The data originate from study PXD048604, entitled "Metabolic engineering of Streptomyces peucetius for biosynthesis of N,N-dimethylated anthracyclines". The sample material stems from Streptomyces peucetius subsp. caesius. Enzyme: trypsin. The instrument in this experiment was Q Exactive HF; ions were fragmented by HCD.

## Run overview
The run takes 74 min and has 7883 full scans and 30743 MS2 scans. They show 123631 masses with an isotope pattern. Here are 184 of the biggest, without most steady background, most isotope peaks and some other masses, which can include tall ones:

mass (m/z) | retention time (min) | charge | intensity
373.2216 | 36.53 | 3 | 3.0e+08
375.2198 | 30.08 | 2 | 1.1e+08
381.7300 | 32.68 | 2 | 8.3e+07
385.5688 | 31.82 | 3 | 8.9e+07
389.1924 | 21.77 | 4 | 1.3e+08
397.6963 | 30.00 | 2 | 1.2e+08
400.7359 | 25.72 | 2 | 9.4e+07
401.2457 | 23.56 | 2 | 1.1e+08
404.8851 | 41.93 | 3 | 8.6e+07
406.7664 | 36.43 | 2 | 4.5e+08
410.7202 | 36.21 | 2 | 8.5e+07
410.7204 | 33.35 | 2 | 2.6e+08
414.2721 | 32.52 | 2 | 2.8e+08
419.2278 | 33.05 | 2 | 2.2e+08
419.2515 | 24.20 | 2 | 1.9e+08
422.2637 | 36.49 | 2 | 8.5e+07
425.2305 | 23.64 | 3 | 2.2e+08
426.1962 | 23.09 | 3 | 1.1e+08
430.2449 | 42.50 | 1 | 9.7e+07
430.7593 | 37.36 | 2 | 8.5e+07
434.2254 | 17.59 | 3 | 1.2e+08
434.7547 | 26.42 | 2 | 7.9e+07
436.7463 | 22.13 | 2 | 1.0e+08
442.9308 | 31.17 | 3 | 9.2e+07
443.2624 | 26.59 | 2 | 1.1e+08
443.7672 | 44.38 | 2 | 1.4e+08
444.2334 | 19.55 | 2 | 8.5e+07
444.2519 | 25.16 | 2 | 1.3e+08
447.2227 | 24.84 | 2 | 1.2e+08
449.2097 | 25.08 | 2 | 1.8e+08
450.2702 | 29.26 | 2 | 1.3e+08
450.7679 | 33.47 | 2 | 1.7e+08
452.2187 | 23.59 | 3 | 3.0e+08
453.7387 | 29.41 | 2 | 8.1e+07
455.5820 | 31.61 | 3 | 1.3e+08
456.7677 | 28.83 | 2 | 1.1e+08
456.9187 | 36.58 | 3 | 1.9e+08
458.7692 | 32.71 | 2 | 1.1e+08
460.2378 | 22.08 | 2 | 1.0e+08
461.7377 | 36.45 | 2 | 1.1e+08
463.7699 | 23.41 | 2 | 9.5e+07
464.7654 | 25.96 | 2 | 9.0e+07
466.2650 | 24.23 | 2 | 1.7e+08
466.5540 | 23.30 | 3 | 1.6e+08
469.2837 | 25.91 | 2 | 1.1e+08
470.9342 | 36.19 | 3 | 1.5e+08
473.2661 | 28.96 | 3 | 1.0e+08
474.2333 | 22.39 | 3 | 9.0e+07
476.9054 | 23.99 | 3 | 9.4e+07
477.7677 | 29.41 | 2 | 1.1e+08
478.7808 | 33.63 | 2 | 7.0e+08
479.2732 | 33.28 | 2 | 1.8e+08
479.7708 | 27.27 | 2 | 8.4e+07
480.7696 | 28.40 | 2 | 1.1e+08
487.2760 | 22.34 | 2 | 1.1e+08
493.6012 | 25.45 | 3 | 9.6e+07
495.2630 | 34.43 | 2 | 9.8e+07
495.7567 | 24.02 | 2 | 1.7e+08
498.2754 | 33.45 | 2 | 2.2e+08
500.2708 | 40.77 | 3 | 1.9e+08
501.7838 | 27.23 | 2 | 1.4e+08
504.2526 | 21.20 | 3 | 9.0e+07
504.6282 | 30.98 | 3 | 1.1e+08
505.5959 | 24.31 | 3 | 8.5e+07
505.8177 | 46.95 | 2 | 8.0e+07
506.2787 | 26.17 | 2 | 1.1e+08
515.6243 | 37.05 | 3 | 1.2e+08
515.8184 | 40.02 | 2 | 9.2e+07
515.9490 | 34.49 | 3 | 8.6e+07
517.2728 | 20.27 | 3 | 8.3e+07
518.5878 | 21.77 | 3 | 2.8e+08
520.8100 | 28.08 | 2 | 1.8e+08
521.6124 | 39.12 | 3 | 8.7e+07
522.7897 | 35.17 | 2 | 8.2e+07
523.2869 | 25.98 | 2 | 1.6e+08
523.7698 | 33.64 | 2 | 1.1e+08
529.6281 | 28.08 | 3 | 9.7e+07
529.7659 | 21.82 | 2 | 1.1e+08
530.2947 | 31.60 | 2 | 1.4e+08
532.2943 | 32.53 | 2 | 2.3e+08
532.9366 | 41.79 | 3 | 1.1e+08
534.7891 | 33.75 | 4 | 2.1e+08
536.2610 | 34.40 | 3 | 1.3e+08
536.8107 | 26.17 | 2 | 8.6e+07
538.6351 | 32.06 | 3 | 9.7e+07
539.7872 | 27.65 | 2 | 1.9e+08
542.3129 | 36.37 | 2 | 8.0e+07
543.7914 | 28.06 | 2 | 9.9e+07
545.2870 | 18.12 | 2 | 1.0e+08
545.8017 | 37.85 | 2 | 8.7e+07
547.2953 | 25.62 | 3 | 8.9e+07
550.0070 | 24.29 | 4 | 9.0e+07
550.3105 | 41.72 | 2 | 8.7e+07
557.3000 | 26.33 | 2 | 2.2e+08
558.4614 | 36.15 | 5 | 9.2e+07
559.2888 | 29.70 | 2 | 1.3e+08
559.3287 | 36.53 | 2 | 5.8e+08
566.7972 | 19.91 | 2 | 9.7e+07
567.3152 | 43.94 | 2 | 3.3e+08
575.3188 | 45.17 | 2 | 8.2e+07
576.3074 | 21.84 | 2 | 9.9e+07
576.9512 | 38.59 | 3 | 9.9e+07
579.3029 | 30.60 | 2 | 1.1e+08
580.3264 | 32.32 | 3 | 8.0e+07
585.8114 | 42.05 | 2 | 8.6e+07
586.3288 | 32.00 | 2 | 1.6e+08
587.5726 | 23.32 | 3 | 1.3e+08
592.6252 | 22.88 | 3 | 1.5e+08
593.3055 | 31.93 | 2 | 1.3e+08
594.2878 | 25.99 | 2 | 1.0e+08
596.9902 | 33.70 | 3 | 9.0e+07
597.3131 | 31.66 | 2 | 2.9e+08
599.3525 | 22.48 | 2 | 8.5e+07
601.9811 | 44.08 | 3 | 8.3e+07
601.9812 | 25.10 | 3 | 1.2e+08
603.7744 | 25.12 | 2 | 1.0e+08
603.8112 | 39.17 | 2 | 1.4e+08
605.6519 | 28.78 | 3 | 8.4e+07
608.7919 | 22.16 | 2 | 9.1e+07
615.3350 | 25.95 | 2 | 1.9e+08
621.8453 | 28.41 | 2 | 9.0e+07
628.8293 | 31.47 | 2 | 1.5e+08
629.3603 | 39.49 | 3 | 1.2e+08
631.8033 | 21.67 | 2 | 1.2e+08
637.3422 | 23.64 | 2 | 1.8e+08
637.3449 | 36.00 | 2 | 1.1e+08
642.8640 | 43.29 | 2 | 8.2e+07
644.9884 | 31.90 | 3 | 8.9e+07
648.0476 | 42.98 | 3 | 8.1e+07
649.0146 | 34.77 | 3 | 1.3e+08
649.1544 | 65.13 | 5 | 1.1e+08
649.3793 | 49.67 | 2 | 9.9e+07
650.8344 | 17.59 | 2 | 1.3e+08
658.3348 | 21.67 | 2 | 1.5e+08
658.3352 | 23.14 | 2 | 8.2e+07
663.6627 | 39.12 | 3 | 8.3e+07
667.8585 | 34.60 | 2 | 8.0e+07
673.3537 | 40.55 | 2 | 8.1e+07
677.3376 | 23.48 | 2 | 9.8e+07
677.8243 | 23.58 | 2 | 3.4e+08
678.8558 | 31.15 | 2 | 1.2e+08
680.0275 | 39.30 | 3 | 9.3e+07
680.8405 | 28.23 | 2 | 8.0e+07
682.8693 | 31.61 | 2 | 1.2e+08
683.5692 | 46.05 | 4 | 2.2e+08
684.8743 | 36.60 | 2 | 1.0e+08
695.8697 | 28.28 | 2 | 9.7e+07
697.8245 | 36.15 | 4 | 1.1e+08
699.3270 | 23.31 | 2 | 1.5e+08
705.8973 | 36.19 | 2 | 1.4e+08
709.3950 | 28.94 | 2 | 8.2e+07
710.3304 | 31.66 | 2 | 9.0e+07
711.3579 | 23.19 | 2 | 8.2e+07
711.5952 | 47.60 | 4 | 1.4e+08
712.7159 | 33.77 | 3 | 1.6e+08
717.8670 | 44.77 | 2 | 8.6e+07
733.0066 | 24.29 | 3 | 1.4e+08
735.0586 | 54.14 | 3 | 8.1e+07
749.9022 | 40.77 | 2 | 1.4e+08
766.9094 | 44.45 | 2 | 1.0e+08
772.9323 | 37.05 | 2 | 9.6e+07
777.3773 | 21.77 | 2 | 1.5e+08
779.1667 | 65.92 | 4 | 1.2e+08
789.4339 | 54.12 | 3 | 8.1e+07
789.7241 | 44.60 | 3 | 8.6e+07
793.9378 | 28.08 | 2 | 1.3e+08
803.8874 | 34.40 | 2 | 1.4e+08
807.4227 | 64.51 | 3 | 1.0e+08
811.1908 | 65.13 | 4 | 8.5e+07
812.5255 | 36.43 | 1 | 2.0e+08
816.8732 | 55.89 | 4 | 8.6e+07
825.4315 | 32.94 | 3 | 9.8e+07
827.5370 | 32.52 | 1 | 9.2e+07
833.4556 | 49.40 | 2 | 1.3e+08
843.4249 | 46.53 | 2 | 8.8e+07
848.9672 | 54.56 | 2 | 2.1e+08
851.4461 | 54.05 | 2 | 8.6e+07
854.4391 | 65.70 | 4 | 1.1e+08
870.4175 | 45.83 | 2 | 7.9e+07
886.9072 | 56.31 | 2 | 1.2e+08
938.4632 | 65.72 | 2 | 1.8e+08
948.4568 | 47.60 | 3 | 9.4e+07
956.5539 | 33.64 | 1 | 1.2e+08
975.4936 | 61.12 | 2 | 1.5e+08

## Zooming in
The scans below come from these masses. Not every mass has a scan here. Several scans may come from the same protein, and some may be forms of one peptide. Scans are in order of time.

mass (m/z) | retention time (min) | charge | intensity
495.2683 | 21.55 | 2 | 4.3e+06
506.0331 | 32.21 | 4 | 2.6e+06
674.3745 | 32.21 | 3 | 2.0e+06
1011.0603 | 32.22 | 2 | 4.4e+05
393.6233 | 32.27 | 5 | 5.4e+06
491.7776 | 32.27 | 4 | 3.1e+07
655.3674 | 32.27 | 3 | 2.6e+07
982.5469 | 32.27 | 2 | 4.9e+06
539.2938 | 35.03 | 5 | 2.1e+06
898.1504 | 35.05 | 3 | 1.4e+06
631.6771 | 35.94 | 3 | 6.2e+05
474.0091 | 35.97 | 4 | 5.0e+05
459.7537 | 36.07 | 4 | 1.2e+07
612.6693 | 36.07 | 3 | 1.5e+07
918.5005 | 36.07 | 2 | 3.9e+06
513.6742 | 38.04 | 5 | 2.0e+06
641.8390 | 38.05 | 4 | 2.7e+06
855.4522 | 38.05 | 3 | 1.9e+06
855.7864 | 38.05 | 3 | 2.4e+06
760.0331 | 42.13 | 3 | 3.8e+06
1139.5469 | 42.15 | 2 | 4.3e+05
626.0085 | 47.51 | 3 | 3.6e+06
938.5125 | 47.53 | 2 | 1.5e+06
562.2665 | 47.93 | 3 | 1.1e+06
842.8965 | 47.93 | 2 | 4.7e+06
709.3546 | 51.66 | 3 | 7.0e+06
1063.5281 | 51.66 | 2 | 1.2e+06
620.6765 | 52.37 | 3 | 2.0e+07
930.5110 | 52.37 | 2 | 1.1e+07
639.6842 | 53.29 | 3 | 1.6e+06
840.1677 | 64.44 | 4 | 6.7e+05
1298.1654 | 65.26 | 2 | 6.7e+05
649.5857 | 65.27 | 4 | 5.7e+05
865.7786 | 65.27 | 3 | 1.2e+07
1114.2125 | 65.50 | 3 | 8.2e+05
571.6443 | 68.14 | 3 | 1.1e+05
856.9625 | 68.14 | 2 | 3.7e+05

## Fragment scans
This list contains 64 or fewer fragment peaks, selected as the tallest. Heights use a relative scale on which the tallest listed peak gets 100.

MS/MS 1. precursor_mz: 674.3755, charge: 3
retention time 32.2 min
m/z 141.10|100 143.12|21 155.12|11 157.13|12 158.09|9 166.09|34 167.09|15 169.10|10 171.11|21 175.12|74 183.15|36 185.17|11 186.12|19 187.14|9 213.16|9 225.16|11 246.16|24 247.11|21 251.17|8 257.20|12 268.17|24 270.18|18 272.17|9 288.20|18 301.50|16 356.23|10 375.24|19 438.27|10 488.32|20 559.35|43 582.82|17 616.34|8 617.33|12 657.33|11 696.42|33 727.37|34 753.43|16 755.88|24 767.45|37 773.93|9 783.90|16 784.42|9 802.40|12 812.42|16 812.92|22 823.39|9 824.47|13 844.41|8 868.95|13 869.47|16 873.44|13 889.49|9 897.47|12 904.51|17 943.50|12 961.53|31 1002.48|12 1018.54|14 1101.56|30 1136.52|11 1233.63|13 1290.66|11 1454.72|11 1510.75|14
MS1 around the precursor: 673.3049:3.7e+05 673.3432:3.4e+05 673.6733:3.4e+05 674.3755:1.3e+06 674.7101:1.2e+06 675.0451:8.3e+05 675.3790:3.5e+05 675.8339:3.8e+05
Ion assignments: y1 +R 175.12; y2 +L 288.20; y3 +S 375.24; y4 +L 488.32; y5 +A 559.35; y6 +H 696.42; y7 +A 767.45; y8 +H 904.51; y9 +G 961.53; y12 +GSQ 1233.63; y12^2 617.33; y14^2 +GY 727.37; y15^2 +I 783.90; y17^2 +AV 868.95; b1 +[+57.0215]-K 186.12; b3 +VA 356.23; y1-NH3 158.09; b2-NH3 268.17; b4-NH3 438.27; a2 257.20; int VAV 270.18
ID: [+57.0215]-KVAVIGYGSQGHAHALSLR
Match probability: 70%

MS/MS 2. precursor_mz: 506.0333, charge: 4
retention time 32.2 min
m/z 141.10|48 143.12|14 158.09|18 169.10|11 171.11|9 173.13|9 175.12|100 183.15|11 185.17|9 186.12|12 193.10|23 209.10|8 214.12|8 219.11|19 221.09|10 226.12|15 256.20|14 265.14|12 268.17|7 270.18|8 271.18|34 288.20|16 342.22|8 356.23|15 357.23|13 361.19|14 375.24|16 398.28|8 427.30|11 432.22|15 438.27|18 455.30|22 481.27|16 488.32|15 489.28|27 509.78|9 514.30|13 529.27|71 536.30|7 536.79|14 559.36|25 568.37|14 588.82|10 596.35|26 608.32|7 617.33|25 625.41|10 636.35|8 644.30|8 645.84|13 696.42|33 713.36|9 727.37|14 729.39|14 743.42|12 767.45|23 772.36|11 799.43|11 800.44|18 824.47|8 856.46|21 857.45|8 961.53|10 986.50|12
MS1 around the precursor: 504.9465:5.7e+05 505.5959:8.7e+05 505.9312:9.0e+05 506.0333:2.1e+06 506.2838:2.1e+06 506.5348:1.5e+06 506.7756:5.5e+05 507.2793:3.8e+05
Ion assignments: y1 +R 175.12; y2 +L 288.20; y3 +S 375.24; y4 +L 488.32; y5 +A 559.36; y6 +H 696.42; y7 +A 767.45; y9 +GH 961.53; y9^2 481.27; y11^2 +SQ 588.82; y12^2 +G 617.33; y14^2 +GY 727.37; b1 +[+57.0215]-K 186.12; b3 +VA 356.23; b4 +V 455.30; b6 +IG 625.41; y1-NH3 158.09; y2-NH3 271.18; y3-H2O 357.23; y10-NH3^2 536.79; y12-H2O^2 608.32; b2-NH3 268.17; b4-NH3 438.27; a4 427.30; int VA-CO 143.12; int VA 171.11; int GY-CO 193.10; int HA 209.10; int GY 221.09; int VAV 270.18
ID: [+57.0215]-KVAVIGYGSQGHAHALSLR
Match probability: 90%

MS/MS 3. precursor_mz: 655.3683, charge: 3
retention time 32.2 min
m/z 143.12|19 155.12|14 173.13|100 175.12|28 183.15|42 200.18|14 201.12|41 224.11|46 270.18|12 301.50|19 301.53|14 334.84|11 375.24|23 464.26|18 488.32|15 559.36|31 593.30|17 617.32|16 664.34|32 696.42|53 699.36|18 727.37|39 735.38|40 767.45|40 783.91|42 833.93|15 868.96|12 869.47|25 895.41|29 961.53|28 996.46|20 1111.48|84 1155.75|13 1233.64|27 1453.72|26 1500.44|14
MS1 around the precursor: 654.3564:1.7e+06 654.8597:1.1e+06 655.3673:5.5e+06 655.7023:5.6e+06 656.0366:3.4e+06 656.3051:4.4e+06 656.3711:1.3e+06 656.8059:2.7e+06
Relative to scan 2, the neutral mass is about 57.02 Da lighter. Recurring here: that scan's y3, y4, y5, y6, y7, y9, y12^2 and y14^2.
Ion assignments: y1 +R 175.12; y3 +SL 375.24; y4 +L 488.32; y5 +A 559.36; y6 +H 696.42; y7 +A 767.45; y9 +GH 961.53; y12 +GSQ 1233.64; y12^2 617.32; y14 +GY 1453.72; y14^2 727.37; y15^2 +I 783.91; y17^2 +AV 868.96; a2 200.18; int VAV 270.18; y17^2+i 869.47
ID: KVAVIGYGSQGHAHALSLR
Match probability: 99%

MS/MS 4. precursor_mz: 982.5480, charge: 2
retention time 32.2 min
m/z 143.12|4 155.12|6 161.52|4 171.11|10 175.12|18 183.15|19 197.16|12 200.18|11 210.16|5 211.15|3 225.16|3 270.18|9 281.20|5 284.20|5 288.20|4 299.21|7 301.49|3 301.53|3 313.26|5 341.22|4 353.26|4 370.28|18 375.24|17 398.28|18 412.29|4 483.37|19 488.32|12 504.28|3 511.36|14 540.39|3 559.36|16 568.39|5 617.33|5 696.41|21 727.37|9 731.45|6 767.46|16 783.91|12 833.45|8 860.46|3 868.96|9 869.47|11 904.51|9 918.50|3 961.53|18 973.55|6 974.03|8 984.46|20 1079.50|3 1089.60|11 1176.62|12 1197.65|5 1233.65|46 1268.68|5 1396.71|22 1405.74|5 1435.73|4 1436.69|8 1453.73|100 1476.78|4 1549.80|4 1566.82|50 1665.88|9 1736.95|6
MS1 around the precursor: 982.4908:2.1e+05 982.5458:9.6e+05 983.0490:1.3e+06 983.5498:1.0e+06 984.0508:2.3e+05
Same neutral mass as scan 3, in a different charge state and at about the same time. Recurring here: scan 3's y7, y9, y12, y12^2, y14, y14^2, y15^2 and y17^2.
Ion assignments: y1 +R 175.12; y2 +L 288.20; y3 +S 375.24; y4 +L 488.32; y5 +A 559.36; y6 +H 696.41; y7 +A 767.46; y8 +H 904.51; y9 +G 961.53; y10 +Q 1089.60; y11 +S 1176.62; y12 +G 1233.65; y12^2 617.33; y13 +Y 1396.71; y14 +G 1453.73; y14^2 727.37; y15 +I 1566.82; y15^2 783.91; y16 +V 1665.88; y16^2 833.45; y17 +A 1736.95; y17^2 868.96; y18^2 +V 918.50; b3 +KVA 299.21; b4 +V 398.28; b5 +I 511.36; b6 +G 568.39; b7 +Y 731.45; b12 1197.65; b13 +A 1268.68; b14 +H 1405.74; b15 +A 1476.78; y14-H2O 1435.73; y14-NH3 1436.69; y15-NH3 1549.80; y17-NH3^2 860.46; b2-H2O 210.16; b2-NH3 211.15; b3-H2O 281.20; a2 200.18; a4 370.28; a5 483.37; prec-H2O^2 973.55; prec-NH3^2 974.03; int VA-CO 143.12; int VA 171.11; int VAV 270.18; int AVI 284.20; int AVIG 341.22; y17^2+i 869.47
ID: KVAVIGYGSQGHAHALSLR
Match probability: 99%

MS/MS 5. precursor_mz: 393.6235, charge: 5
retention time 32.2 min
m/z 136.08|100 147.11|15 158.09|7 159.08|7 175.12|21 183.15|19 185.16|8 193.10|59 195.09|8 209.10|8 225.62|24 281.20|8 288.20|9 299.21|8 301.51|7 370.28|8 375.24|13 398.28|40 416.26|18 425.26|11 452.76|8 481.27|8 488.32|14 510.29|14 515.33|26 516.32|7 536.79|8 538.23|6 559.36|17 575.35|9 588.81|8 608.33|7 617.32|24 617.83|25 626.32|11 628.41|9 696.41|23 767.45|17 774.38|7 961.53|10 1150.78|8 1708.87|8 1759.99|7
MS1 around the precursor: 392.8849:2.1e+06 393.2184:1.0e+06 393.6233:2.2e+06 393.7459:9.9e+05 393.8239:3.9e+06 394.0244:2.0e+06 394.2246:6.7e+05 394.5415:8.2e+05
Same neutral mass as scan 4, in a different charge state and at about the same time. Shared peaks include scan 4's y2, y3, y4, y5, y6, y7, y9 and y12^2.
Ion assignments: y1 +R 175.12; y2 +L 288.20; y3 +S 375.24; y4 +L 488.32; y5 +A 559.36; y6 +H 696.41; y7 +A 767.45; y8^2 +H 452.76; y9 +G 961.53; y9^2 481.27; y11^2 +SQ 588.81; y12^2 +G 617.32; b3 +KVA 299.21; b4 +V 398.28; y1-NH3 158.09; y10-NH3^2 536.79; y12-H2O^2 608.33; b3-H2O 281.20; b13-NH3^2 626.32; a4 370.28; int GH 195.09; int HA 209.10; Imm-Y 136.08; y12^2+i 617.83
ID: KVAVIGYGSQGHAHALSLR
Match probability: 99%

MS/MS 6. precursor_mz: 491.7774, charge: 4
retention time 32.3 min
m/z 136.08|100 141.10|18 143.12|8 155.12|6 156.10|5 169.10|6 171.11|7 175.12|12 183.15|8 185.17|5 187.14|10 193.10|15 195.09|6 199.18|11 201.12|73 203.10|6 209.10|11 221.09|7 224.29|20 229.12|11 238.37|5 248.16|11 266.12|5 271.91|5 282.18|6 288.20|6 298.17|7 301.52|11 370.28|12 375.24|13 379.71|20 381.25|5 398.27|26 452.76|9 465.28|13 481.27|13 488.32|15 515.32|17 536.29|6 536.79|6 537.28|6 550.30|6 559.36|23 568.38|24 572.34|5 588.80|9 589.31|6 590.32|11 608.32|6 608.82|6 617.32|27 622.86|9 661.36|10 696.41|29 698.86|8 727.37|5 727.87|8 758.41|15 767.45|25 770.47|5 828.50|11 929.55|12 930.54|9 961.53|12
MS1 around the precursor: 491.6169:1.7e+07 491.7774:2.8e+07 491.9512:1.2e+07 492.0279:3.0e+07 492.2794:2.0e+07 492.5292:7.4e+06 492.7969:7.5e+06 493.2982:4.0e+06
The same neutral mass as scan 5, in a different charge state and at about the same time. Shared peaks include that scan's y4, y5, y6, y7, y8^2, y9, y9^2 and y12^2.
Ion assignments: y1 +R 175.12; y2 +L 288.20; y3 +S 375.24; y4 +L 488.32; y5 +A 559.36; y6 +H 696.41; y7 +A 767.45; y8^2 +H 452.76; y9 +G 961.53; y9^2 481.27; y12^2 +GSQ 617.32; y13^2 +Y 698.86; y14^2 +G 727.37; b4 398.27; b6 +IG 568.38; y12-H2O^2 608.32; y12-NH3^2 608.82; b3-NH3 282.18; b3-H2O^2 141.10; b4-NH3 381.25; b12-H2O^2 590.32; a4 370.28; int VA-CO 143.12; int VA 171.11; int GY-CO 193.10; int GH 195.09; int LS 201.12; int HA 209.10; int GY 221.09; int GHA 266.12; Imm-Y 136.08; y14^2+i 727.87
ID: KVAVIGYGSQGHAHALSLR
Match probability: 99%

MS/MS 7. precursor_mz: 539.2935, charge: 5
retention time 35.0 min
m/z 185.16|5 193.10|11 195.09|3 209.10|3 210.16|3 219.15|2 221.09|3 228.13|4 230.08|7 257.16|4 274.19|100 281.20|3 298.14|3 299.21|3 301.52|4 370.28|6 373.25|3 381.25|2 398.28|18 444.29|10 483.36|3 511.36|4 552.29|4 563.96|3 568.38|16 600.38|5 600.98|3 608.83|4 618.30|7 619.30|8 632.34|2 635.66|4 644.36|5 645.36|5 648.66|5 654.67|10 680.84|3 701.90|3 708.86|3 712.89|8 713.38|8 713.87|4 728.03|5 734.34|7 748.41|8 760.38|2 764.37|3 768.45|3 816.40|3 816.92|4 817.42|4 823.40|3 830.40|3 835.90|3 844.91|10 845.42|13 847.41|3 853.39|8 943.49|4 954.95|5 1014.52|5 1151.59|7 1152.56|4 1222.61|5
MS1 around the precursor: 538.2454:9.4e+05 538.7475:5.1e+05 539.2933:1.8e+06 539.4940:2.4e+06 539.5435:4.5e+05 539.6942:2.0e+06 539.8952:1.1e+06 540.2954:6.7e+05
Relative to scan 4, this peptide measures about 728.35 Da heavier. The peaks in common include scan 4's b3, b4, b5 and b6.
Ion assignments: y2 +VR 274.19; y6 632.34; y10^2 552.29; y11^2 +L 608.83; y12^2 +A 644.36; y13^2 +H 712.89; y14^2 +A 748.41; y15^2 +H 816.92; y16^3 +G 563.96; y18^3 +SQ 635.66; y19^3 +G 654.67; y21^3 +GY 728.03; b3 +KVA 299.21; b4 +V 398.28; b5 +I 511.36; b6 +G 568.38; y2-NH3 257.16; b2-H2O 210.16; b3-H2O 281.20; b4-NH3 381.25; a4 370.28; a5 483.36; int GY-CO 193.10; int GH 195.09; int HA 209.10; int GY 221.09; y13^2+i 713.38; y15^2+i 817.42
ID: KVAVIGYGSQGHAHALSLRDSGVDVR
Match probability: 99%

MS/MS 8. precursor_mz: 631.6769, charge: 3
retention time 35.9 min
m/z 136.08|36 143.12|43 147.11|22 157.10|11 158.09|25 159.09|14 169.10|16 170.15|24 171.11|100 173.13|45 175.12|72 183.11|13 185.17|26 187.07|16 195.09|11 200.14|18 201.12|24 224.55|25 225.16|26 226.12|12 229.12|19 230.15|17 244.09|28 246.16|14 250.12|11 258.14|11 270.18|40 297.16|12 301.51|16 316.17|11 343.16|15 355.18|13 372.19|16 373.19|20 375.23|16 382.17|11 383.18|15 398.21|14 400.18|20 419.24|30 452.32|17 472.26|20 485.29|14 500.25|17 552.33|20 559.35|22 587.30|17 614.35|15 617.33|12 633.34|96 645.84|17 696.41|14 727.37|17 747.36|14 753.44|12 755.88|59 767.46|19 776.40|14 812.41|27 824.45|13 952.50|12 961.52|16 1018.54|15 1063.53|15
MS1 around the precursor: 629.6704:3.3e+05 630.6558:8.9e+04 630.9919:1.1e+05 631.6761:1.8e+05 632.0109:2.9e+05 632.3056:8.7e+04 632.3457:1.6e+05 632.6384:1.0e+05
Relative to scan 6, this peptide measures about 71.07 Da lighter. Recurring here: that scan's y1, y3, y5, y6 and y7.
Ion assignments: y1 +R 175.12; y3 +SL 375.23; y5 +AL 559.35; y6 +H 696.41; y7 +A 767.46; y8 +H[+57.0215] 961.52; y9 +G 1018.54; y11^2 +SQ 617.33; y12^2 +G 645.84; y13^2 +Y 727.37; y14^2 +G 755.88; y15^2 +I 812.41; b2 +VA 171.11; y1-NH3 158.09; y8-H2O^2 472.26; y14-NH3^2 747.36; a2 143.12; Imm-Y 136.08
ID: VAVIGYGSQGH[+57.0215]AHALSLR
Match probability: 85%

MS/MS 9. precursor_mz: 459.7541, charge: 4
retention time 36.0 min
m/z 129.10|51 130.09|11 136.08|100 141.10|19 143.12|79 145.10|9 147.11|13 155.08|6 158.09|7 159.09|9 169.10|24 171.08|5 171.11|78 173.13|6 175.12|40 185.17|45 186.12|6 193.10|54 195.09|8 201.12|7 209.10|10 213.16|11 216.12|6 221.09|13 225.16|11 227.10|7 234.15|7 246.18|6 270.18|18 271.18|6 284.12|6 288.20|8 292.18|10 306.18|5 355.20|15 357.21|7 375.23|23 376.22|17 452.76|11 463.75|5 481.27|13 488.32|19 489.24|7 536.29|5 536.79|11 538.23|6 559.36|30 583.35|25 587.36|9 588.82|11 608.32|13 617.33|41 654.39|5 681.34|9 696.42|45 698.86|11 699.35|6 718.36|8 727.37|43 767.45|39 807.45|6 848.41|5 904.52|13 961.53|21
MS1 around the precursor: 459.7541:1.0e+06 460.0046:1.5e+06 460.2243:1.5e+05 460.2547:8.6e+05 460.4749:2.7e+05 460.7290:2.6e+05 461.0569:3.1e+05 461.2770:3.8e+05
Relative to scan 8, this peptide measures about 57.02 Da lighter. Recurring here: scan 8's b2, y1, y3, y5, y6 and y7. Moved by the same mass, divided by the ion's charge: that scan's y8 to 904.52, y9 to 961.53, y11^2 to 588.82, y12^2 to 617.33, y13^2 to 698.86.
Ion assignments: y1 +R 175.12; y2 +L 288.20; y3 +S 375.23; y4 +L 488.32; y5 +A 559.36; y6 +H 696.42; y7 +A 767.45; y8 +H 904.52; y8^2 452.76; y9 +G 961.53; y9^2 481.27; y11^2 +SQ 588.82; y12^2 +G 617.33; y13^2 +Y 698.86; y14^2 +G 727.37; b2 +VA 171.11; b3 +V 270.18; y1-NH3 158.09; y2-NH3 271.18; y10-H2O^2 536.29; y10-NH3^2 536.79; y12-H2O^2 608.32; a2 143.12; int LS-CO 173.13; int VI-CO 185.17; int GY-CO 193.10; int GH 195.09; int LS 201.12; int HA 209.10; int VI 213.16; int GY 221.09; Imm-Y 136.08
ID: VAVIGYGSQGHAHALSLR
Match probability: 99%

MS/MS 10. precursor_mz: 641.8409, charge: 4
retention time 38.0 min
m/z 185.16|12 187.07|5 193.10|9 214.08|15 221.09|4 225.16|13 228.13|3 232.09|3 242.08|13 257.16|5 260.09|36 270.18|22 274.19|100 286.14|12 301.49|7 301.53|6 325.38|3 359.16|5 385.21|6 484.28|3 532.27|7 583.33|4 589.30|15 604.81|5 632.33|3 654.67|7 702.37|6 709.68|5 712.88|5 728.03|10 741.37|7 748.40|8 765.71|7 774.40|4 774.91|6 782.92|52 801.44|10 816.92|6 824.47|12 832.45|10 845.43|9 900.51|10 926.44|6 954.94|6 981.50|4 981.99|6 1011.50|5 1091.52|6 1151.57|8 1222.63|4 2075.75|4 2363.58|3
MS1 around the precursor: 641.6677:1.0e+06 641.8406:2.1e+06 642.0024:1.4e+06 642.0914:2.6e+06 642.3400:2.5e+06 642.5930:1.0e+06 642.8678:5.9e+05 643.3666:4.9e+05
Compared with scan 7, this peptide measures about 128.10 Da lighter. Shared peaks include scan 7's y2, y6, y13^2, y14^2, y15^2, y19^3 and y21^3. Moved by the same mass: that scan's b4 to 270.18 (b3 here).
Ion assignments: y2 +VR 274.19; y6 632.33; y13^2 712.88; y14^2 +A 748.40; y15^2 +H 816.92; y16^2 +G 845.43; y19^2 +GSQ 981.50; y19^3 654.67; y21^2 +GY 1091.52; y21^3 728.03; y22^3 +I 765.71; b3 +VAV 270.18; b16^2 774.91; y2-NH3 257.16; int DSG-H2O 242.08; int DSG 260.09; int DSGV 359.16; y19^2+i 981.99
ID: VAVIGYGSQGHAHALSLRDSGVDVR
Match probability: 90%

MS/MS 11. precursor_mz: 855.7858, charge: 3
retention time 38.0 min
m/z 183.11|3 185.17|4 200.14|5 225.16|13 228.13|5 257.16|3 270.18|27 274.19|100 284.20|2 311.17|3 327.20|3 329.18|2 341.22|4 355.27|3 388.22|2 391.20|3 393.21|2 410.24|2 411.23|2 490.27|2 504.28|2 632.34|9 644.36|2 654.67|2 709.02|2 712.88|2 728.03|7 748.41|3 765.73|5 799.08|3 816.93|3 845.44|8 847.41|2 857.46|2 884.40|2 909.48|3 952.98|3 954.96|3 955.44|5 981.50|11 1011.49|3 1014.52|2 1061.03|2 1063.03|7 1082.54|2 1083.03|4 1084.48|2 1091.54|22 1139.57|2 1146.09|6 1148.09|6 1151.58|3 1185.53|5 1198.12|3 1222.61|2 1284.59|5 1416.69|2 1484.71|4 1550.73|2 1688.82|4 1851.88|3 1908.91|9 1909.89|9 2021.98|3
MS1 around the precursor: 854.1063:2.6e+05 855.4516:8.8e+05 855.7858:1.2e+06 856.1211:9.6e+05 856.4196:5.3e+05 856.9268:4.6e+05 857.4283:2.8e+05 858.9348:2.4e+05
Ion assignments: y2 +VR 274.19; y6 632.34; y12^2 644.36; y13^2 +H 712.88; y14^2 +A 748.41; y15^2 +H 816.93; y16^2 +G 845.44; y18^2 +SQ 952.98; y19^2 +G 981.50; y20^2 +Y 1063.03; y21^2 +G 1091.54; y22^2 +I 1148.09; y22^3 765.73; b3 +VAV 270.18; b18^2 909.48; b23^2 1146.09; y2-NH3 257.16; y21-H2O^2 1082.54; y21-NH3^2 1083.03; y22-NH3^2 1139.57; b9-H2O 857.46; int AVI 284.20; int AVIG 341.22; int IGYG 391.20
ID: VAVIGYGSQGHAHALSLRDSGVDVR selected as M+1
Match probability: 99%

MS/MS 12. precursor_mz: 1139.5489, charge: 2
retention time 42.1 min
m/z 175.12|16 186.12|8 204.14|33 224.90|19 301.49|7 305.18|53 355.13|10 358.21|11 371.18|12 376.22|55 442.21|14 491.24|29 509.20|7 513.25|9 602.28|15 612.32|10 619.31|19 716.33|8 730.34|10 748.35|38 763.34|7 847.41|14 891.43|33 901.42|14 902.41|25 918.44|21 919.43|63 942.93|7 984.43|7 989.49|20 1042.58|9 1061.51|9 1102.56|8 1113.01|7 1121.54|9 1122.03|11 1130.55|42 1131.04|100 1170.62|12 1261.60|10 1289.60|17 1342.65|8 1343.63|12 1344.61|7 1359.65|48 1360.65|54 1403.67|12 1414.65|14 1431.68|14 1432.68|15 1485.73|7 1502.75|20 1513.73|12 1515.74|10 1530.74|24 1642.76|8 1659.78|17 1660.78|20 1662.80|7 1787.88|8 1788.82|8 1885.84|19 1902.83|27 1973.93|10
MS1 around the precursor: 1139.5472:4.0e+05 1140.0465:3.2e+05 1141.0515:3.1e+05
Ion assignments: y2 +GK 204.14; y3 +T 305.18; y4 +A 376.22; y5 +D 491.24; y6 +Q 619.31; y7 +E 748.35; y8 +V 847.41; y9 +A 918.44; y10 +A 989.49; y11 +I 1102.56; y13 +PC[+57.0215] 1359.65; y15 +GV 1515.74; b6 763.34; b8 +GV 919.43; b11 +PC[+57.0215]I 1289.60; b12 +A 1360.65; b13 +A 1431.68; b13^2 716.33; b14 +V 1530.74; b15 +E 1659.78; b17 +QD 1902.83; b18 +A 1973.93; y2-H2O 186.12; y4-H2O 358.21; y6-NH3 602.28; y7-H2O 730.34; b8-H2O 901.42; b8-NH3 902.41; b12-H2O 1342.65; b12-NH3 1343.63; b13-NH3 1414.65; b14-NH3 1513.73; b15-NH3 1642.76; b17-NH3 1885.84; b17-H2O^2 942.93; a8 891.43; a11 1261.60; a13 1403.67; a14 1502.75; prec-H2O^2 1130.55; prec-NH3^2 1131.04; int PC[+57.0215]I 371.18; int PC[+57.0215]IA 442.21; int PC[+57.0215]IAA 513.25; int PC[+57.0215]IAAV 612.32; b13+i 1432.68; b15+i 1660.78
ID: QYEEGRGVPC[+57.0215]IAAVEQDATGK
Match probability: 99%

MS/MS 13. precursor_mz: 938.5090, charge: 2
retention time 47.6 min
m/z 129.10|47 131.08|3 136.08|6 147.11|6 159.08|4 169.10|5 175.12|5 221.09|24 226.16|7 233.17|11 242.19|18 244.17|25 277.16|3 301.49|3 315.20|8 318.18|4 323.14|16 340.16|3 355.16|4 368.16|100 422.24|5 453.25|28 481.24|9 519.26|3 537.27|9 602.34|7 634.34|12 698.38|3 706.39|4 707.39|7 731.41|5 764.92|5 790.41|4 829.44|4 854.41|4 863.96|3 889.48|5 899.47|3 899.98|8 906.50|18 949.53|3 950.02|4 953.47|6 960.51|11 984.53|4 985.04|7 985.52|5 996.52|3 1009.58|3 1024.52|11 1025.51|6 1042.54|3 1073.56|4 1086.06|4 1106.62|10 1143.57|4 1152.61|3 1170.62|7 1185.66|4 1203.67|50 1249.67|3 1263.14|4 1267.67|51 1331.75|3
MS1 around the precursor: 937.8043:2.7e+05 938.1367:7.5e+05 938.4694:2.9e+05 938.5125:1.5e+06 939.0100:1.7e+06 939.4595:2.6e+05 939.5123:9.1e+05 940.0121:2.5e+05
Ion assignments: y1 +K 147.11; y2 +P 244.17; y3 +A 315.20; y7 731.41; y11 1073.56; y12 +P 1170.62; y13 +P 1267.67; y13^2 634.34; y14^2 +K 698.38; b2 +YG 221.09; b3 +F 368.16; b4 +I 481.24; b6 +KP 706.39; y1-H2O 129.10; y2-H2O 226.16; y10-H2O 984.53; y12-CH4SO 1106.62; y12-H2O 1152.61; y13-CH4SO 1203.67; y13-H2O 1249.67; y13-CH4SO^2 602.34; a3 340.16; a4 453.25; prec-CH4SO^2 906.50; int PA 169.10; int IK 242.19; int GFI 318.18; int PPAGV 422.24; int PPAGVD 537.27; Imm-Y 136.08
ID: YGFIKPPAGVDVAM[+15.9949]VAPK
Match probability: 99%

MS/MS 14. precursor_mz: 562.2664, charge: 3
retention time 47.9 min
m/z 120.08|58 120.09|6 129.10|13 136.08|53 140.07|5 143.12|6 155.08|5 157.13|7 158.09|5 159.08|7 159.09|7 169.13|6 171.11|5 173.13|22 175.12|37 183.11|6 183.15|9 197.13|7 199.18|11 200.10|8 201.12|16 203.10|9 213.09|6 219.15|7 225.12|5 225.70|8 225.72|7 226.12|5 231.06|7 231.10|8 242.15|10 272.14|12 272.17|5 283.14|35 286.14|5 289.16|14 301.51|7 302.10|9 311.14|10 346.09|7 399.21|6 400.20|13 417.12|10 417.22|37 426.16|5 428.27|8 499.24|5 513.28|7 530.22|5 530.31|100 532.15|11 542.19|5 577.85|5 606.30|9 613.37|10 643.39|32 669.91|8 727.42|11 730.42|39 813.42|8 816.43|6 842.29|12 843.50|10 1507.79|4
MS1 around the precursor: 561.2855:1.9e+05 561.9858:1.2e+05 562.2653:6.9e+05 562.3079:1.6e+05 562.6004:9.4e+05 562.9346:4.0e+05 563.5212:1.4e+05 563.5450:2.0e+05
Ion assignments: y1 +R 175.12; y2 +N 289.16; y3 +Q 417.22; y4 +I 530.31; y5 +I 643.39; y6 +S 730.42; b2 +FY 311.14; b3 +D 426.16; b7 842.29; y1-NH3 158.09; y2-NH3 272.14; y3-H2O 399.21; y3-NH3 400.20; y4-NH3 513.28; a2 283.14; int LS-CO 173.13; int LS-H2O 183.11; int LS 201.12; int DD 231.06; int IQ 242.15; int DDA 302.10; int DDD 346.09; int DDDA 417.12; Imm-F 120.08; Imm-Y 136.08
ID: FYDDDADLSIIQNR
Match probability: 99%

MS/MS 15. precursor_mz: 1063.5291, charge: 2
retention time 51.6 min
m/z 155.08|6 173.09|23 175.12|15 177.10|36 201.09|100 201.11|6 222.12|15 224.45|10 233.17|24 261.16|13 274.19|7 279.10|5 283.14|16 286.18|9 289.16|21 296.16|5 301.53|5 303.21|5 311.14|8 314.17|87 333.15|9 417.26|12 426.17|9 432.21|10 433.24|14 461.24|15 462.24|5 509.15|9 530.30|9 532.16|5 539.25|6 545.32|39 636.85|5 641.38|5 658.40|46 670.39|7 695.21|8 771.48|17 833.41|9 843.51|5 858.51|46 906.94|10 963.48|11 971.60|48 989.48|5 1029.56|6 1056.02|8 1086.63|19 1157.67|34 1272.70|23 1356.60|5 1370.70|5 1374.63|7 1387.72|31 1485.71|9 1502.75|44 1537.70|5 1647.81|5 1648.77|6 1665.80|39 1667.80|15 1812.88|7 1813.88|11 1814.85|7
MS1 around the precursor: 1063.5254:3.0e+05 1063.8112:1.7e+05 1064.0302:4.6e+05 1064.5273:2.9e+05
Ion assignments: y2 +RK 303.21; y3 +N 417.26; y4 +Q 545.32; y5 +I 658.40; y6 +I 771.48; y7 +S 858.51; y8 +L 971.60; y9 +D 1086.63; y10 +A 1157.67; y11 +D 1272.70; y11^2 636.85; y12 +D 1387.72; y13 +D 1502.75; y14 +Y 1665.80; y14^2 833.41; y15 +F 1812.88; y15^2 906.94; y16^2 +L 963.48; b2 +AE 201.09; b3 +L 314.17; b4 +F 461.24; y5-NH3 641.38; y12-NH3 1370.70; y13-NH3 1485.71; y14-H2O 1647.81; y14-NH3 1648.77; b3-H2O 296.16; a2 173.09; a3 286.18; a4 433.24; int LF-CO 233.17; int LF 261.16; int YD 279.10; int FY-CO 283.14; int FY 311.14; int FYD 426.17; int YDDD 509.15; int LFYD 539.25; y15+i 1813.88
ID: AELFYDDDADLSIIQNRK
Match probability: 99%

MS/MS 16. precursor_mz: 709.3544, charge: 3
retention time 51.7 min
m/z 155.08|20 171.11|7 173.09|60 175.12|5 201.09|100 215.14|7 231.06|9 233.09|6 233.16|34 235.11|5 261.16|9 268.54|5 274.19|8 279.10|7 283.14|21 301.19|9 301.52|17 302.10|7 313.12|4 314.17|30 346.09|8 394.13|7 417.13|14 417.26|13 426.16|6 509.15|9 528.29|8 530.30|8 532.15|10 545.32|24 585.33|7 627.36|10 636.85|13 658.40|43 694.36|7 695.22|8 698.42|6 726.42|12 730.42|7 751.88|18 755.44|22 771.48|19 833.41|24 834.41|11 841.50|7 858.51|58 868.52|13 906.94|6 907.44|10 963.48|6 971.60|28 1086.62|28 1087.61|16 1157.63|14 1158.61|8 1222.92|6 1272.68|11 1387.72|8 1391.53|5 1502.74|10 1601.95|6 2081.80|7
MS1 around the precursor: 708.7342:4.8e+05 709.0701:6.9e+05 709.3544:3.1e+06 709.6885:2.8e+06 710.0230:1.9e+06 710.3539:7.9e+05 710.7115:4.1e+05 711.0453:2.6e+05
Same neutral mass as scan 15, at another charge and at about the same time. Recurring here: that scan's y9, y11, y11^2, y12, y13, y14^2, y15^2 and y16^2.
Ion assignments: y3 +NRK 417.26; y4 +Q 545.32; y5 +I 658.40; y6 +I 771.48; y7 +S 858.51; y8 +L 971.60; y9 +D 1086.62; y11 +DA 1272.68; y11^2 636.85; y12 +D 1387.72; y12^2 694.36; y13 +D 1502.74; y13^2 751.88; y14^2 +Y 833.41; y15^2 +F 906.94; y16^2 +L 963.48; b2 +AE 201.09; b3 +L 314.17; y4-NH3 528.29; y7-NH3 841.50; a2 173.09; int DD 231.06; int LF-CO 233.16; int LF 261.16; int YD 279.10; int DDA 302.10; int DDD 346.09; int YDD 394.13; int DDDA 417.13; int FYD 426.16; int YDDD 509.15; y15^2+i 907.44
ID: AELFYDDDADLSIIQNRK
Match probability: 99%

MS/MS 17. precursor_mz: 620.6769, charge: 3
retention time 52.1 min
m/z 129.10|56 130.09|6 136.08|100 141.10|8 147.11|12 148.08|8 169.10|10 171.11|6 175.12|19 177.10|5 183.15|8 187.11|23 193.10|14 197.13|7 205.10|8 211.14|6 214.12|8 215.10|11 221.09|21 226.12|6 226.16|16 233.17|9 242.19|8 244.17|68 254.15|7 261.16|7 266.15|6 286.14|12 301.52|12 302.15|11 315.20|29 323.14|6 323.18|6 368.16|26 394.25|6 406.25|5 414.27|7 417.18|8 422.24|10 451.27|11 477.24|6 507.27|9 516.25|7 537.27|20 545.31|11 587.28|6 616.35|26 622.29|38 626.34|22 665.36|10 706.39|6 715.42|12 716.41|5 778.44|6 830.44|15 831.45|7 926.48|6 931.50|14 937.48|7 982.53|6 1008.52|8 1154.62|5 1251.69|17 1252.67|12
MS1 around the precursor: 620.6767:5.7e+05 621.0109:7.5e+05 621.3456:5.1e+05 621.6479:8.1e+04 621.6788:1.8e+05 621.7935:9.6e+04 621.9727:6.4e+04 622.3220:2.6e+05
Compared with scan 13, the neutral mass is about 15.99 Da lighter. The peaks in common include scan 13's b2, b3, b6, y1, y2 and y3. Shifted by that mass, divided by the ion's charge: that scan's y7 to 715.42, y12 to 1154.62, y13 to 1251.69, y13^2 to 626.34.
Ion assignments: y1 +K 147.11; y2 +P 244.17; y3 +A 315.20; y4 +V 414.27; y5 +M 545.31; y6 +A 616.35; y7 +V 715.42; y8 +D 830.44; y12 1154.62; y13 +P 1251.69; y13^2 626.34; b2 +YG 221.09; b3 +F 368.16; b6 +IKP 706.39; b9 +PAG 931.50; y1-H2O 129.10; y1-NH3 130.09; y2-H2O 226.16; b10-NH3^2 507.27; a2 193.10; int PA-CO 141.10; int PA 169.10; int VA 171.11; int GF-CO 177.10; int VD-CO 187.11; int GF 205.10; int VD 215.10; int PAG 226.12; int FI-CO 233.17; int IK 242.19; int FI 261.16; int PPA 266.15; int DVA 286.14; int VAM 302.15; int KPPA 394.25; int DVAM 417.18; int PPAGV 422.24; int PPAGVD 537.27; Imm-Y 136.08
ID: YGFIKPPAGVDVAMVAPK
Match probability: 99%

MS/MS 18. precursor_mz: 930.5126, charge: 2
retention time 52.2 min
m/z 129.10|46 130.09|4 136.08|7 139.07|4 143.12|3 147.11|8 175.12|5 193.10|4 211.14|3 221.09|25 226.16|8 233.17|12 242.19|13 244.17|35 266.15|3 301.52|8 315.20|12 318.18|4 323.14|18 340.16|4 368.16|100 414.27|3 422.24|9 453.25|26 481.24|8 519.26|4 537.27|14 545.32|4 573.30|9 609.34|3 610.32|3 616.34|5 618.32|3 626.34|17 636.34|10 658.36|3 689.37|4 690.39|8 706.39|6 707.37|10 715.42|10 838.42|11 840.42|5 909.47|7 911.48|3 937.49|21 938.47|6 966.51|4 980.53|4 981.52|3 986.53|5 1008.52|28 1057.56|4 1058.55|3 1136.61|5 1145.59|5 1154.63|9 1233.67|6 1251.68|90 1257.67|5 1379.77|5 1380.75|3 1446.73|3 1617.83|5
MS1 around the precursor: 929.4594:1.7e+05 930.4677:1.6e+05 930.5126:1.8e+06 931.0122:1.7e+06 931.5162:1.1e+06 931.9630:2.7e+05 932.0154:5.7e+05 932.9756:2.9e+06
The same neutral mass as scan 17, in a different charge state and at about the same time. Recurring here: that scan's y3, y4, y5, y6, y7, y12, y13 and y13^2.
Ion assignments: y1 +K 147.11; y2 +P 244.17; y3 +A 315.20; y4 +V 414.27; y5 +M 545.32; y6 +A 616.34; y7 +V 715.42; y10 +GVD 986.53; y11 +A 1057.56; y12 +P 1154.63; y13 +P 1251.68; y13^2 626.34; y14 +K 1379.77; y14^2 690.39; b2 +YG 221.09; b3 +F 368.16; b4 +I 481.24; b5 +K 609.34; b6 +P 706.39; b11 1145.59; b11^2 573.30; b13^2 +VA 658.36; b14 +M 1446.73; y1-H2O 129.10; y1-NH3 130.09; y2-H2O 226.16; y12-H2O 1136.61; y13-H2O 1233.67; b6-NH3 689.37; a2 193.10; a3 340.16; a4 453.25; int IK 242.19; int PPA 266.15; int GFI 318.18; int PPAGV 422.24; int PPAGVD 537.27; Imm-Y 136.08
ID: YGFIKPPAGVDVAMVAPK
Match probability: 99%

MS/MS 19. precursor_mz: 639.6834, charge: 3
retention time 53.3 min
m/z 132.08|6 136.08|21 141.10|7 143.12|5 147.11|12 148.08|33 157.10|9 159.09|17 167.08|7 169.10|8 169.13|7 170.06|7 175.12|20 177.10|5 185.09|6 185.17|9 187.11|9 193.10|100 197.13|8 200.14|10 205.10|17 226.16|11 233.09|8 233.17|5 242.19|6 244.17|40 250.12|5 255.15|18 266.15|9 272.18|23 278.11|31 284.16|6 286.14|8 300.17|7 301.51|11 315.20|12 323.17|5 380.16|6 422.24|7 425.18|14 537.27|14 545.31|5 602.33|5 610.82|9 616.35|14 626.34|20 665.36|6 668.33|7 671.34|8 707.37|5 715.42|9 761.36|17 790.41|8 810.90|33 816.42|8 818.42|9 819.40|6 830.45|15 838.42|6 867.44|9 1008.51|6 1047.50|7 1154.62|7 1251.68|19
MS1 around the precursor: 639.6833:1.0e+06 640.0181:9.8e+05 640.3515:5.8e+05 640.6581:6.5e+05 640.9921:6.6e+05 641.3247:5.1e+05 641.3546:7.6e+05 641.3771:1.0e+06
Relative to scan 18, this peptide measures about 57.02 Da heavier. The peaks in common include scan 18's y2, y3, y5, y6, y7, y12, y13 and y13^2. Moved by the same mass: that scan's b2 to 278.11, b3 to 425.18.
Ion assignments: y1 +K 147.11; y2 +P 244.17; y3 +A 315.20; y5 +MV 545.31; y6 +A 616.35; y7 +V 715.42; y8 +D 830.45; y12 1154.62; y13 +P 1251.68; y13^2 626.34; b2 +[+57.0215]-YG 278.11; b3 +F 425.18; y2-H2O 226.16; a1 193.10; a2 250.12; int PA-CO 141.10; int GV 157.10; int PA 169.10; int GF-CO 177.10; int GF 205.10; int IK 242.19; int PPA 266.15; int DVA 286.14; int PPAG 323.17; int PPAGV 422.24; int PPAGVD 537.27; Imm-Y 136.08
ID: [+57.0215]-YGFIKPPAGVDVAMVAPK
Match probability: 75%

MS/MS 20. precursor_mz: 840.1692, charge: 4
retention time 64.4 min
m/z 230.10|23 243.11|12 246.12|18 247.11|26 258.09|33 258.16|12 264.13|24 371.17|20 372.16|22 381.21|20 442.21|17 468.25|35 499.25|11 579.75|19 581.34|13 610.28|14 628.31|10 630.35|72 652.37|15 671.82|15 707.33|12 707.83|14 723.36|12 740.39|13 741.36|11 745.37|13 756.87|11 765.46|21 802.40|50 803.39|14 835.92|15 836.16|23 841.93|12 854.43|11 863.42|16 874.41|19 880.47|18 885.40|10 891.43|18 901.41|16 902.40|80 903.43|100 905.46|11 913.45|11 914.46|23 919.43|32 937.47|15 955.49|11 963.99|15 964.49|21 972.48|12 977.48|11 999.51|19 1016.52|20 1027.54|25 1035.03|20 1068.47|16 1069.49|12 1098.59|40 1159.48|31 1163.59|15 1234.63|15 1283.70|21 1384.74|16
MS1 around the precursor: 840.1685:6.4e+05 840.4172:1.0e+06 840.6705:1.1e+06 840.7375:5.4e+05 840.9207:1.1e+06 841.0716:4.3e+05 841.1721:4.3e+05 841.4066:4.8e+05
Against scan 12, this peptide measures about 1079.56 Da heavier. The peaks in common include scan 12's b8. Shifted by that mass: scan 12's y2 to 1283.70 (y12 here), y3 to 1384.74 (y13 here).
Ion assignments: y3 +YAK 381.21; y4 +S 468.25; y5 +L 581.34; y6 +A 652.37; y7 +L 765.46; y8 +D 880.47; y9 +F 1027.54; y10 +A 1098.59; y12 +GK 1283.70; y13 +T 1384.74; y17^2 914.46; y18^2 +V 963.99; y19^2 +A 999.51; y20^2 +A 1035.03; b8 919.43; y17-H2O^2 905.46; y18-NH3^2 955.49; b8-H2O 901.41; b8-NH3 902.40; b10-NH3 1159.48; b10-H2O^2 579.75; b12-H2O^2 671.82; b13-H2O^2 707.33; b13-NH3^2 707.83; b14-H2O^2 756.87; a2 264.13; a8 891.43; prec-NH3^4 835.92; int PC[+57.0215]-CO 230.10; int PC[+57.0215] 258.09; int PC[+57.0215]I 371.17; int PC[+57.0215]IA 442.21; prec-NH3^4+i 836.16; y18^2+i 964.49
ID: QYEEGRGVPC[+57.0215]IAAVEQDATGKAFDLALSYAK
Match probability: 99%

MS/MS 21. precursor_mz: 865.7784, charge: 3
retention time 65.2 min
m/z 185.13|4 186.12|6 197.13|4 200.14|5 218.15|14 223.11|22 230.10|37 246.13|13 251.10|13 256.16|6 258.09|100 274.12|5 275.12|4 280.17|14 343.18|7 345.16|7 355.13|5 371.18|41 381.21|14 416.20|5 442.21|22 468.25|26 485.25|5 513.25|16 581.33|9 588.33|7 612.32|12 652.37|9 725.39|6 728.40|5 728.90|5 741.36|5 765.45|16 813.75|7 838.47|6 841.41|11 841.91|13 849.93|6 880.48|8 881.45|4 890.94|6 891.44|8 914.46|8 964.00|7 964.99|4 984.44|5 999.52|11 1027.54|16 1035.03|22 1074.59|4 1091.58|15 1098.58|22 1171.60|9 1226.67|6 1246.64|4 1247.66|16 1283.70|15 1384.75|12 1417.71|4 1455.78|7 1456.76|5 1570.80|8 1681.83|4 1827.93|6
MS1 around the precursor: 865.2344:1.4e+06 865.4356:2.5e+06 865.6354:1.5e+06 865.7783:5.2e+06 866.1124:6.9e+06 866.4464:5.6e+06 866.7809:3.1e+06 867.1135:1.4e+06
Compared with scan 20, the neutral mass is about 762.33 Da lighter. The peaks in common include that scan's y9, y10, y12, y13, y17^2, y18^2, y19^2 and y20^2.
Ion assignments: y2 +AK 218.15; y3 +Y 381.21; y4 +S 468.25; y5 +L 581.33; y6 +A 652.37; y7 +L 765.45; y8 +D 880.48; y9 +F 1027.54; y10 +A 1098.58; y11 +K 1226.67; y12 +G 1283.70; y13 +T 1384.75; y14 +A 1455.78; y14^2 728.40; y15 +D 1570.80; y16^2 +Q 849.93; y17 +E 1827.93; y17^2 914.46; y18^2 +V 964.00; y19^2 +A 999.52; y20^2 +A 1035.03; y21^2 +I 1091.58; y22^2 +C[+57.0215] 1171.60; y23^3 +P 813.75; y2-H2O 200.14; y16-NH3 1681.83; int IAA 256.16; int C[+57.0215]IA 345.16; int PC[+57.0215]I 371.18; int C[+57.0215]IAA 416.20; int PC[+57.0215]IA 442.21; int PC[+57.0215]IAA 513.25; int PC[+57.0215]IAAV 612.32; y14^2+i 728.90
ID: GVPC[+57.0215]IAAVEQDATGKAFDLALSYAK
Match probability: 99%

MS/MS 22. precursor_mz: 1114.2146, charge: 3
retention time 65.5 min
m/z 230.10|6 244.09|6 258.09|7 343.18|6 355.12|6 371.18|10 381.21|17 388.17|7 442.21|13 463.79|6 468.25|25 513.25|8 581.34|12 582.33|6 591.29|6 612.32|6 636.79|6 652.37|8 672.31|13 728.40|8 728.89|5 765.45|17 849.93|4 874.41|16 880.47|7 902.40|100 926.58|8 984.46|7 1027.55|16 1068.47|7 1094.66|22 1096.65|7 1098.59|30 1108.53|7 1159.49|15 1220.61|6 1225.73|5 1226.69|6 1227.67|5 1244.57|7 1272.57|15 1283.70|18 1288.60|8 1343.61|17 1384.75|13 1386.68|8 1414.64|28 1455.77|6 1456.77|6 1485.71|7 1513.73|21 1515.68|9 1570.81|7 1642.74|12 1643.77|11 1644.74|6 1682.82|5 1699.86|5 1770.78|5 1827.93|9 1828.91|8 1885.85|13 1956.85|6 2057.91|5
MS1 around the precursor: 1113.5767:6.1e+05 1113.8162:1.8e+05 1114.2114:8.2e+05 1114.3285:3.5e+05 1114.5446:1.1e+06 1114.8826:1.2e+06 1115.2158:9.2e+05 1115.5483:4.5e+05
Relative to scan 20, this peptide measures about 17.03 Da lighter. Recurring here: that scan's y5, y6, y7, y8, y9, y10, y12 and y13. Shifted by that mass: scan 20's b8 to 902.40.
Ion assignments: y3 +YAK 381.21; y4 +S 468.25; y5 +L 581.34; y6 +A 652.37; y7 +L 765.45; y8 +D 880.47; y9 +F 1027.55; y10 +A 1098.59; y11 +K 1226.69; y12 +G 1283.70; y13 +T 1384.75; y14 +A 1455.77; y14^2 728.40; y15 +D 1570.81; y16^2 +Q 849.93; y17 +E 1827.93; b8 902.40; b10 +PC[+57.0215] 1159.49; b11 +I 1272.57; b11^2 636.79; b12 +A 1343.61; b12^2 672.31; b13 +A 1414.64; b14 +V 1513.73; b15 +E 1642.74; b16 +Q 1770.78; b17 +D 1885.85; b18 +A 1956.85; b19 +T 2057.91; b24^2 1288.60; a8 874.41; a14 1485.71; prec-NH3^3 1108.53; int PC[+57.0215]-CO 230.10; int QD 244.09; int PC[+57.0215] 258.09; int PC[+57.0215]I 371.18; int PC[+57.0215]IA 442.21; int PC[+57.0215]IAA 513.25; int PC[+57.0215]IAAV 612.32; y14+i 1456.77
ID: [-17.0265]-QYEEGRGVPC[+57.0215]IAAVEQDATGKAFDLALSYAK
Match probability: 99%

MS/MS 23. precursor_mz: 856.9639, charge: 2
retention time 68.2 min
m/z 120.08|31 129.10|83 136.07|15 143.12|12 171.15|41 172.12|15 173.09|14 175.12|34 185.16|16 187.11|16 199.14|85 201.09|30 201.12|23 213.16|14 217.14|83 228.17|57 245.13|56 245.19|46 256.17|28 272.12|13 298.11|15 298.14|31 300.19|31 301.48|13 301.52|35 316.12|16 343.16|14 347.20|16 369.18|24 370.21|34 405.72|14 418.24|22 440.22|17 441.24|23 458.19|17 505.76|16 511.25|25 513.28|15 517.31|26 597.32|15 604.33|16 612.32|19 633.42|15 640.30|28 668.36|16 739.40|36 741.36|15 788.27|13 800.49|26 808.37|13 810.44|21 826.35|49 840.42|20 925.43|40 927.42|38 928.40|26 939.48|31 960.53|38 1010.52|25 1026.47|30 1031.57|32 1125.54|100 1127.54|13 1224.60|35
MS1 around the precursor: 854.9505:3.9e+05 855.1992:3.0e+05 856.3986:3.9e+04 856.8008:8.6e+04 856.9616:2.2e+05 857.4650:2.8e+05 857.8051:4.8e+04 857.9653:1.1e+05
Ion assignments: y2 +IL 245.19; b2 +VV 199.14; b3 +T 300.19; b7 668.36; b8 +A 739.40; b9 +A 810.44; b10 +E 939.48; b11 +A 1010.52; b12 +D 1125.54; b13 +V 1224.60; a2 171.15; int AEA 272.12; int PAE 298.14; int AEAA 343.16; int PAEA 369.18; int PAEAAA 511.25
ID: VVTPAEAAAEADVIMIL
Match probability: 99%

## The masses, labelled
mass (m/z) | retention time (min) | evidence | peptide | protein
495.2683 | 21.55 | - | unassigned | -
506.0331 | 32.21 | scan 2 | [+57.0215]-KVAVIGYGSQGHAHALSLR | ilvC
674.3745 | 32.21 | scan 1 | [+57.0215]-KVAVIGYGSQGHAHALSLR (uncertain) | ilvC, if the peptide is right
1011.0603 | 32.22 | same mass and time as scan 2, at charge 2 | [+57.0215]-KVAVIGYGSQGHAHALSLR | ilvC
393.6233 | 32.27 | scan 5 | KVAVIGYGSQGHAHALSLR | ilvC
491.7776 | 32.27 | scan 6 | KVAVIGYGSQGHAHALSLR | ilvC
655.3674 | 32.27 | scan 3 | KVAVIGYGSQGHAHALSLR | ilvC
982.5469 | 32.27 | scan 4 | KVAVIGYGSQGHAHALSLR | ilvC
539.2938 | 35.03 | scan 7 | KVAVIGYGSQGHAHALSLRDSGVDVR | ilvC
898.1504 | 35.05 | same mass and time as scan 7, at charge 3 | KVAVIGYGSQGHAHALSLRDSGVDVR | ilvC
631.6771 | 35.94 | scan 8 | VAVIGYGSQGH[+57.0215]AHALSLR | ilvC
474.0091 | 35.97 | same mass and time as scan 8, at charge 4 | VAVIGYGSQGH[+57.0215]AHALSLR | ilvC
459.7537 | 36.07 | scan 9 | VAVIGYGSQGHAHALSLR | ilvC
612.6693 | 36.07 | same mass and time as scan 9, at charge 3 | VAVIGYGSQGHAHALSLR | ilvC
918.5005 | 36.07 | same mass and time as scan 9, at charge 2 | VAVIGYGSQGHAHALSLR | ilvC
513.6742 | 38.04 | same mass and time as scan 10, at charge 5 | VAVIGYGSQGHAHALSLRDSGVDVR | ilvC
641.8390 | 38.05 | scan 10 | VAVIGYGSQGHAHALSLRDSGVDVR | ilvC
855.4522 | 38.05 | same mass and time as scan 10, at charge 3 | VAVIGYGSQGHAHALSLRDSGVDVR | ilvC
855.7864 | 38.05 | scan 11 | VAVIGYGSQGHAHALSLRDSGVDVR selected as M+1 | ilvC
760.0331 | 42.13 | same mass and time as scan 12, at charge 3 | QYEEGRGVPC[+57.0215]IAAVEQDATGK | ilvC
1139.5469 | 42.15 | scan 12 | QYEEGRGVPC[+57.0215]IAAVEQDATGK | ilvC
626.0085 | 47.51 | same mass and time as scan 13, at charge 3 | YGFIKPPAGVDVAM[+15.9949]VAPK | ilvC
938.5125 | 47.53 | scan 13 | YGFIKPPAGVDVAM[+15.9949]VAPK | ilvC
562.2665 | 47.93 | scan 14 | FYDDDADLSIIQNR | ilvC
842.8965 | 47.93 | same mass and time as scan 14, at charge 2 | FYDDDADLSIIQNR | ilvC
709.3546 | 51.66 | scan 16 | AELFYDDDADLSIIQNRK | ilvC
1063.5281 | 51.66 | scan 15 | AELFYDDDADLSIIQNRK | ilvC
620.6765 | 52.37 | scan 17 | YGFIKPPAGVDVAMVAPK | ilvC
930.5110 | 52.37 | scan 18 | YGFIKPPAGVDVAMVAPK | ilvC
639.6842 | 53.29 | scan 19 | [+57.0215]-YGFIKPPAGVDVAMVAPK (uncertain) | ilvC, if the peptide is right
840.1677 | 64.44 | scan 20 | QYEEGRGVPC[+57.0215]IAAVEQDATGKAFDLALSYAK | ilvC
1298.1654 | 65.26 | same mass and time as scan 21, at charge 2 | GVPC[+57.0215]IAAVEQDATGKAFDLALSYAK | ilvC
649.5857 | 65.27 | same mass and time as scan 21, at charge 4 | GVPC[+57.0215]IAAVEQDATGKAFDLALSYAK | ilvC
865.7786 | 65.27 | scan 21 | GVPC[+57.0215]IAAVEQDATGKAFDLALSYAK | ilvC
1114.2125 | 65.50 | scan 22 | [-17.0265]-QYEEGRGVPC[+57.0215]IAAVEQDATGKAFDLALSYAK | ilvC
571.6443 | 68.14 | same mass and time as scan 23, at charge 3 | VVTPAEAAAEADVIMIL | ilvC
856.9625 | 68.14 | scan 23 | VVTPAEAAAEADVIMIL | ilvC

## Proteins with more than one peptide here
- Scans 2, 3, 4, 5, 6, 7, 8, 9, 10, 11, 12, 13, 14, 15, 16, 17, 18, 20, 21, 22 and 23: 11 peptides of Ketol-acid reductoisomerase (NADP(+)) (ilvC, A0ABY6IF96). These scans cover residues 19-61, 81-97, 131-148 and 157-187 of its 350 residues. Scans 1 and 19 may belong here too.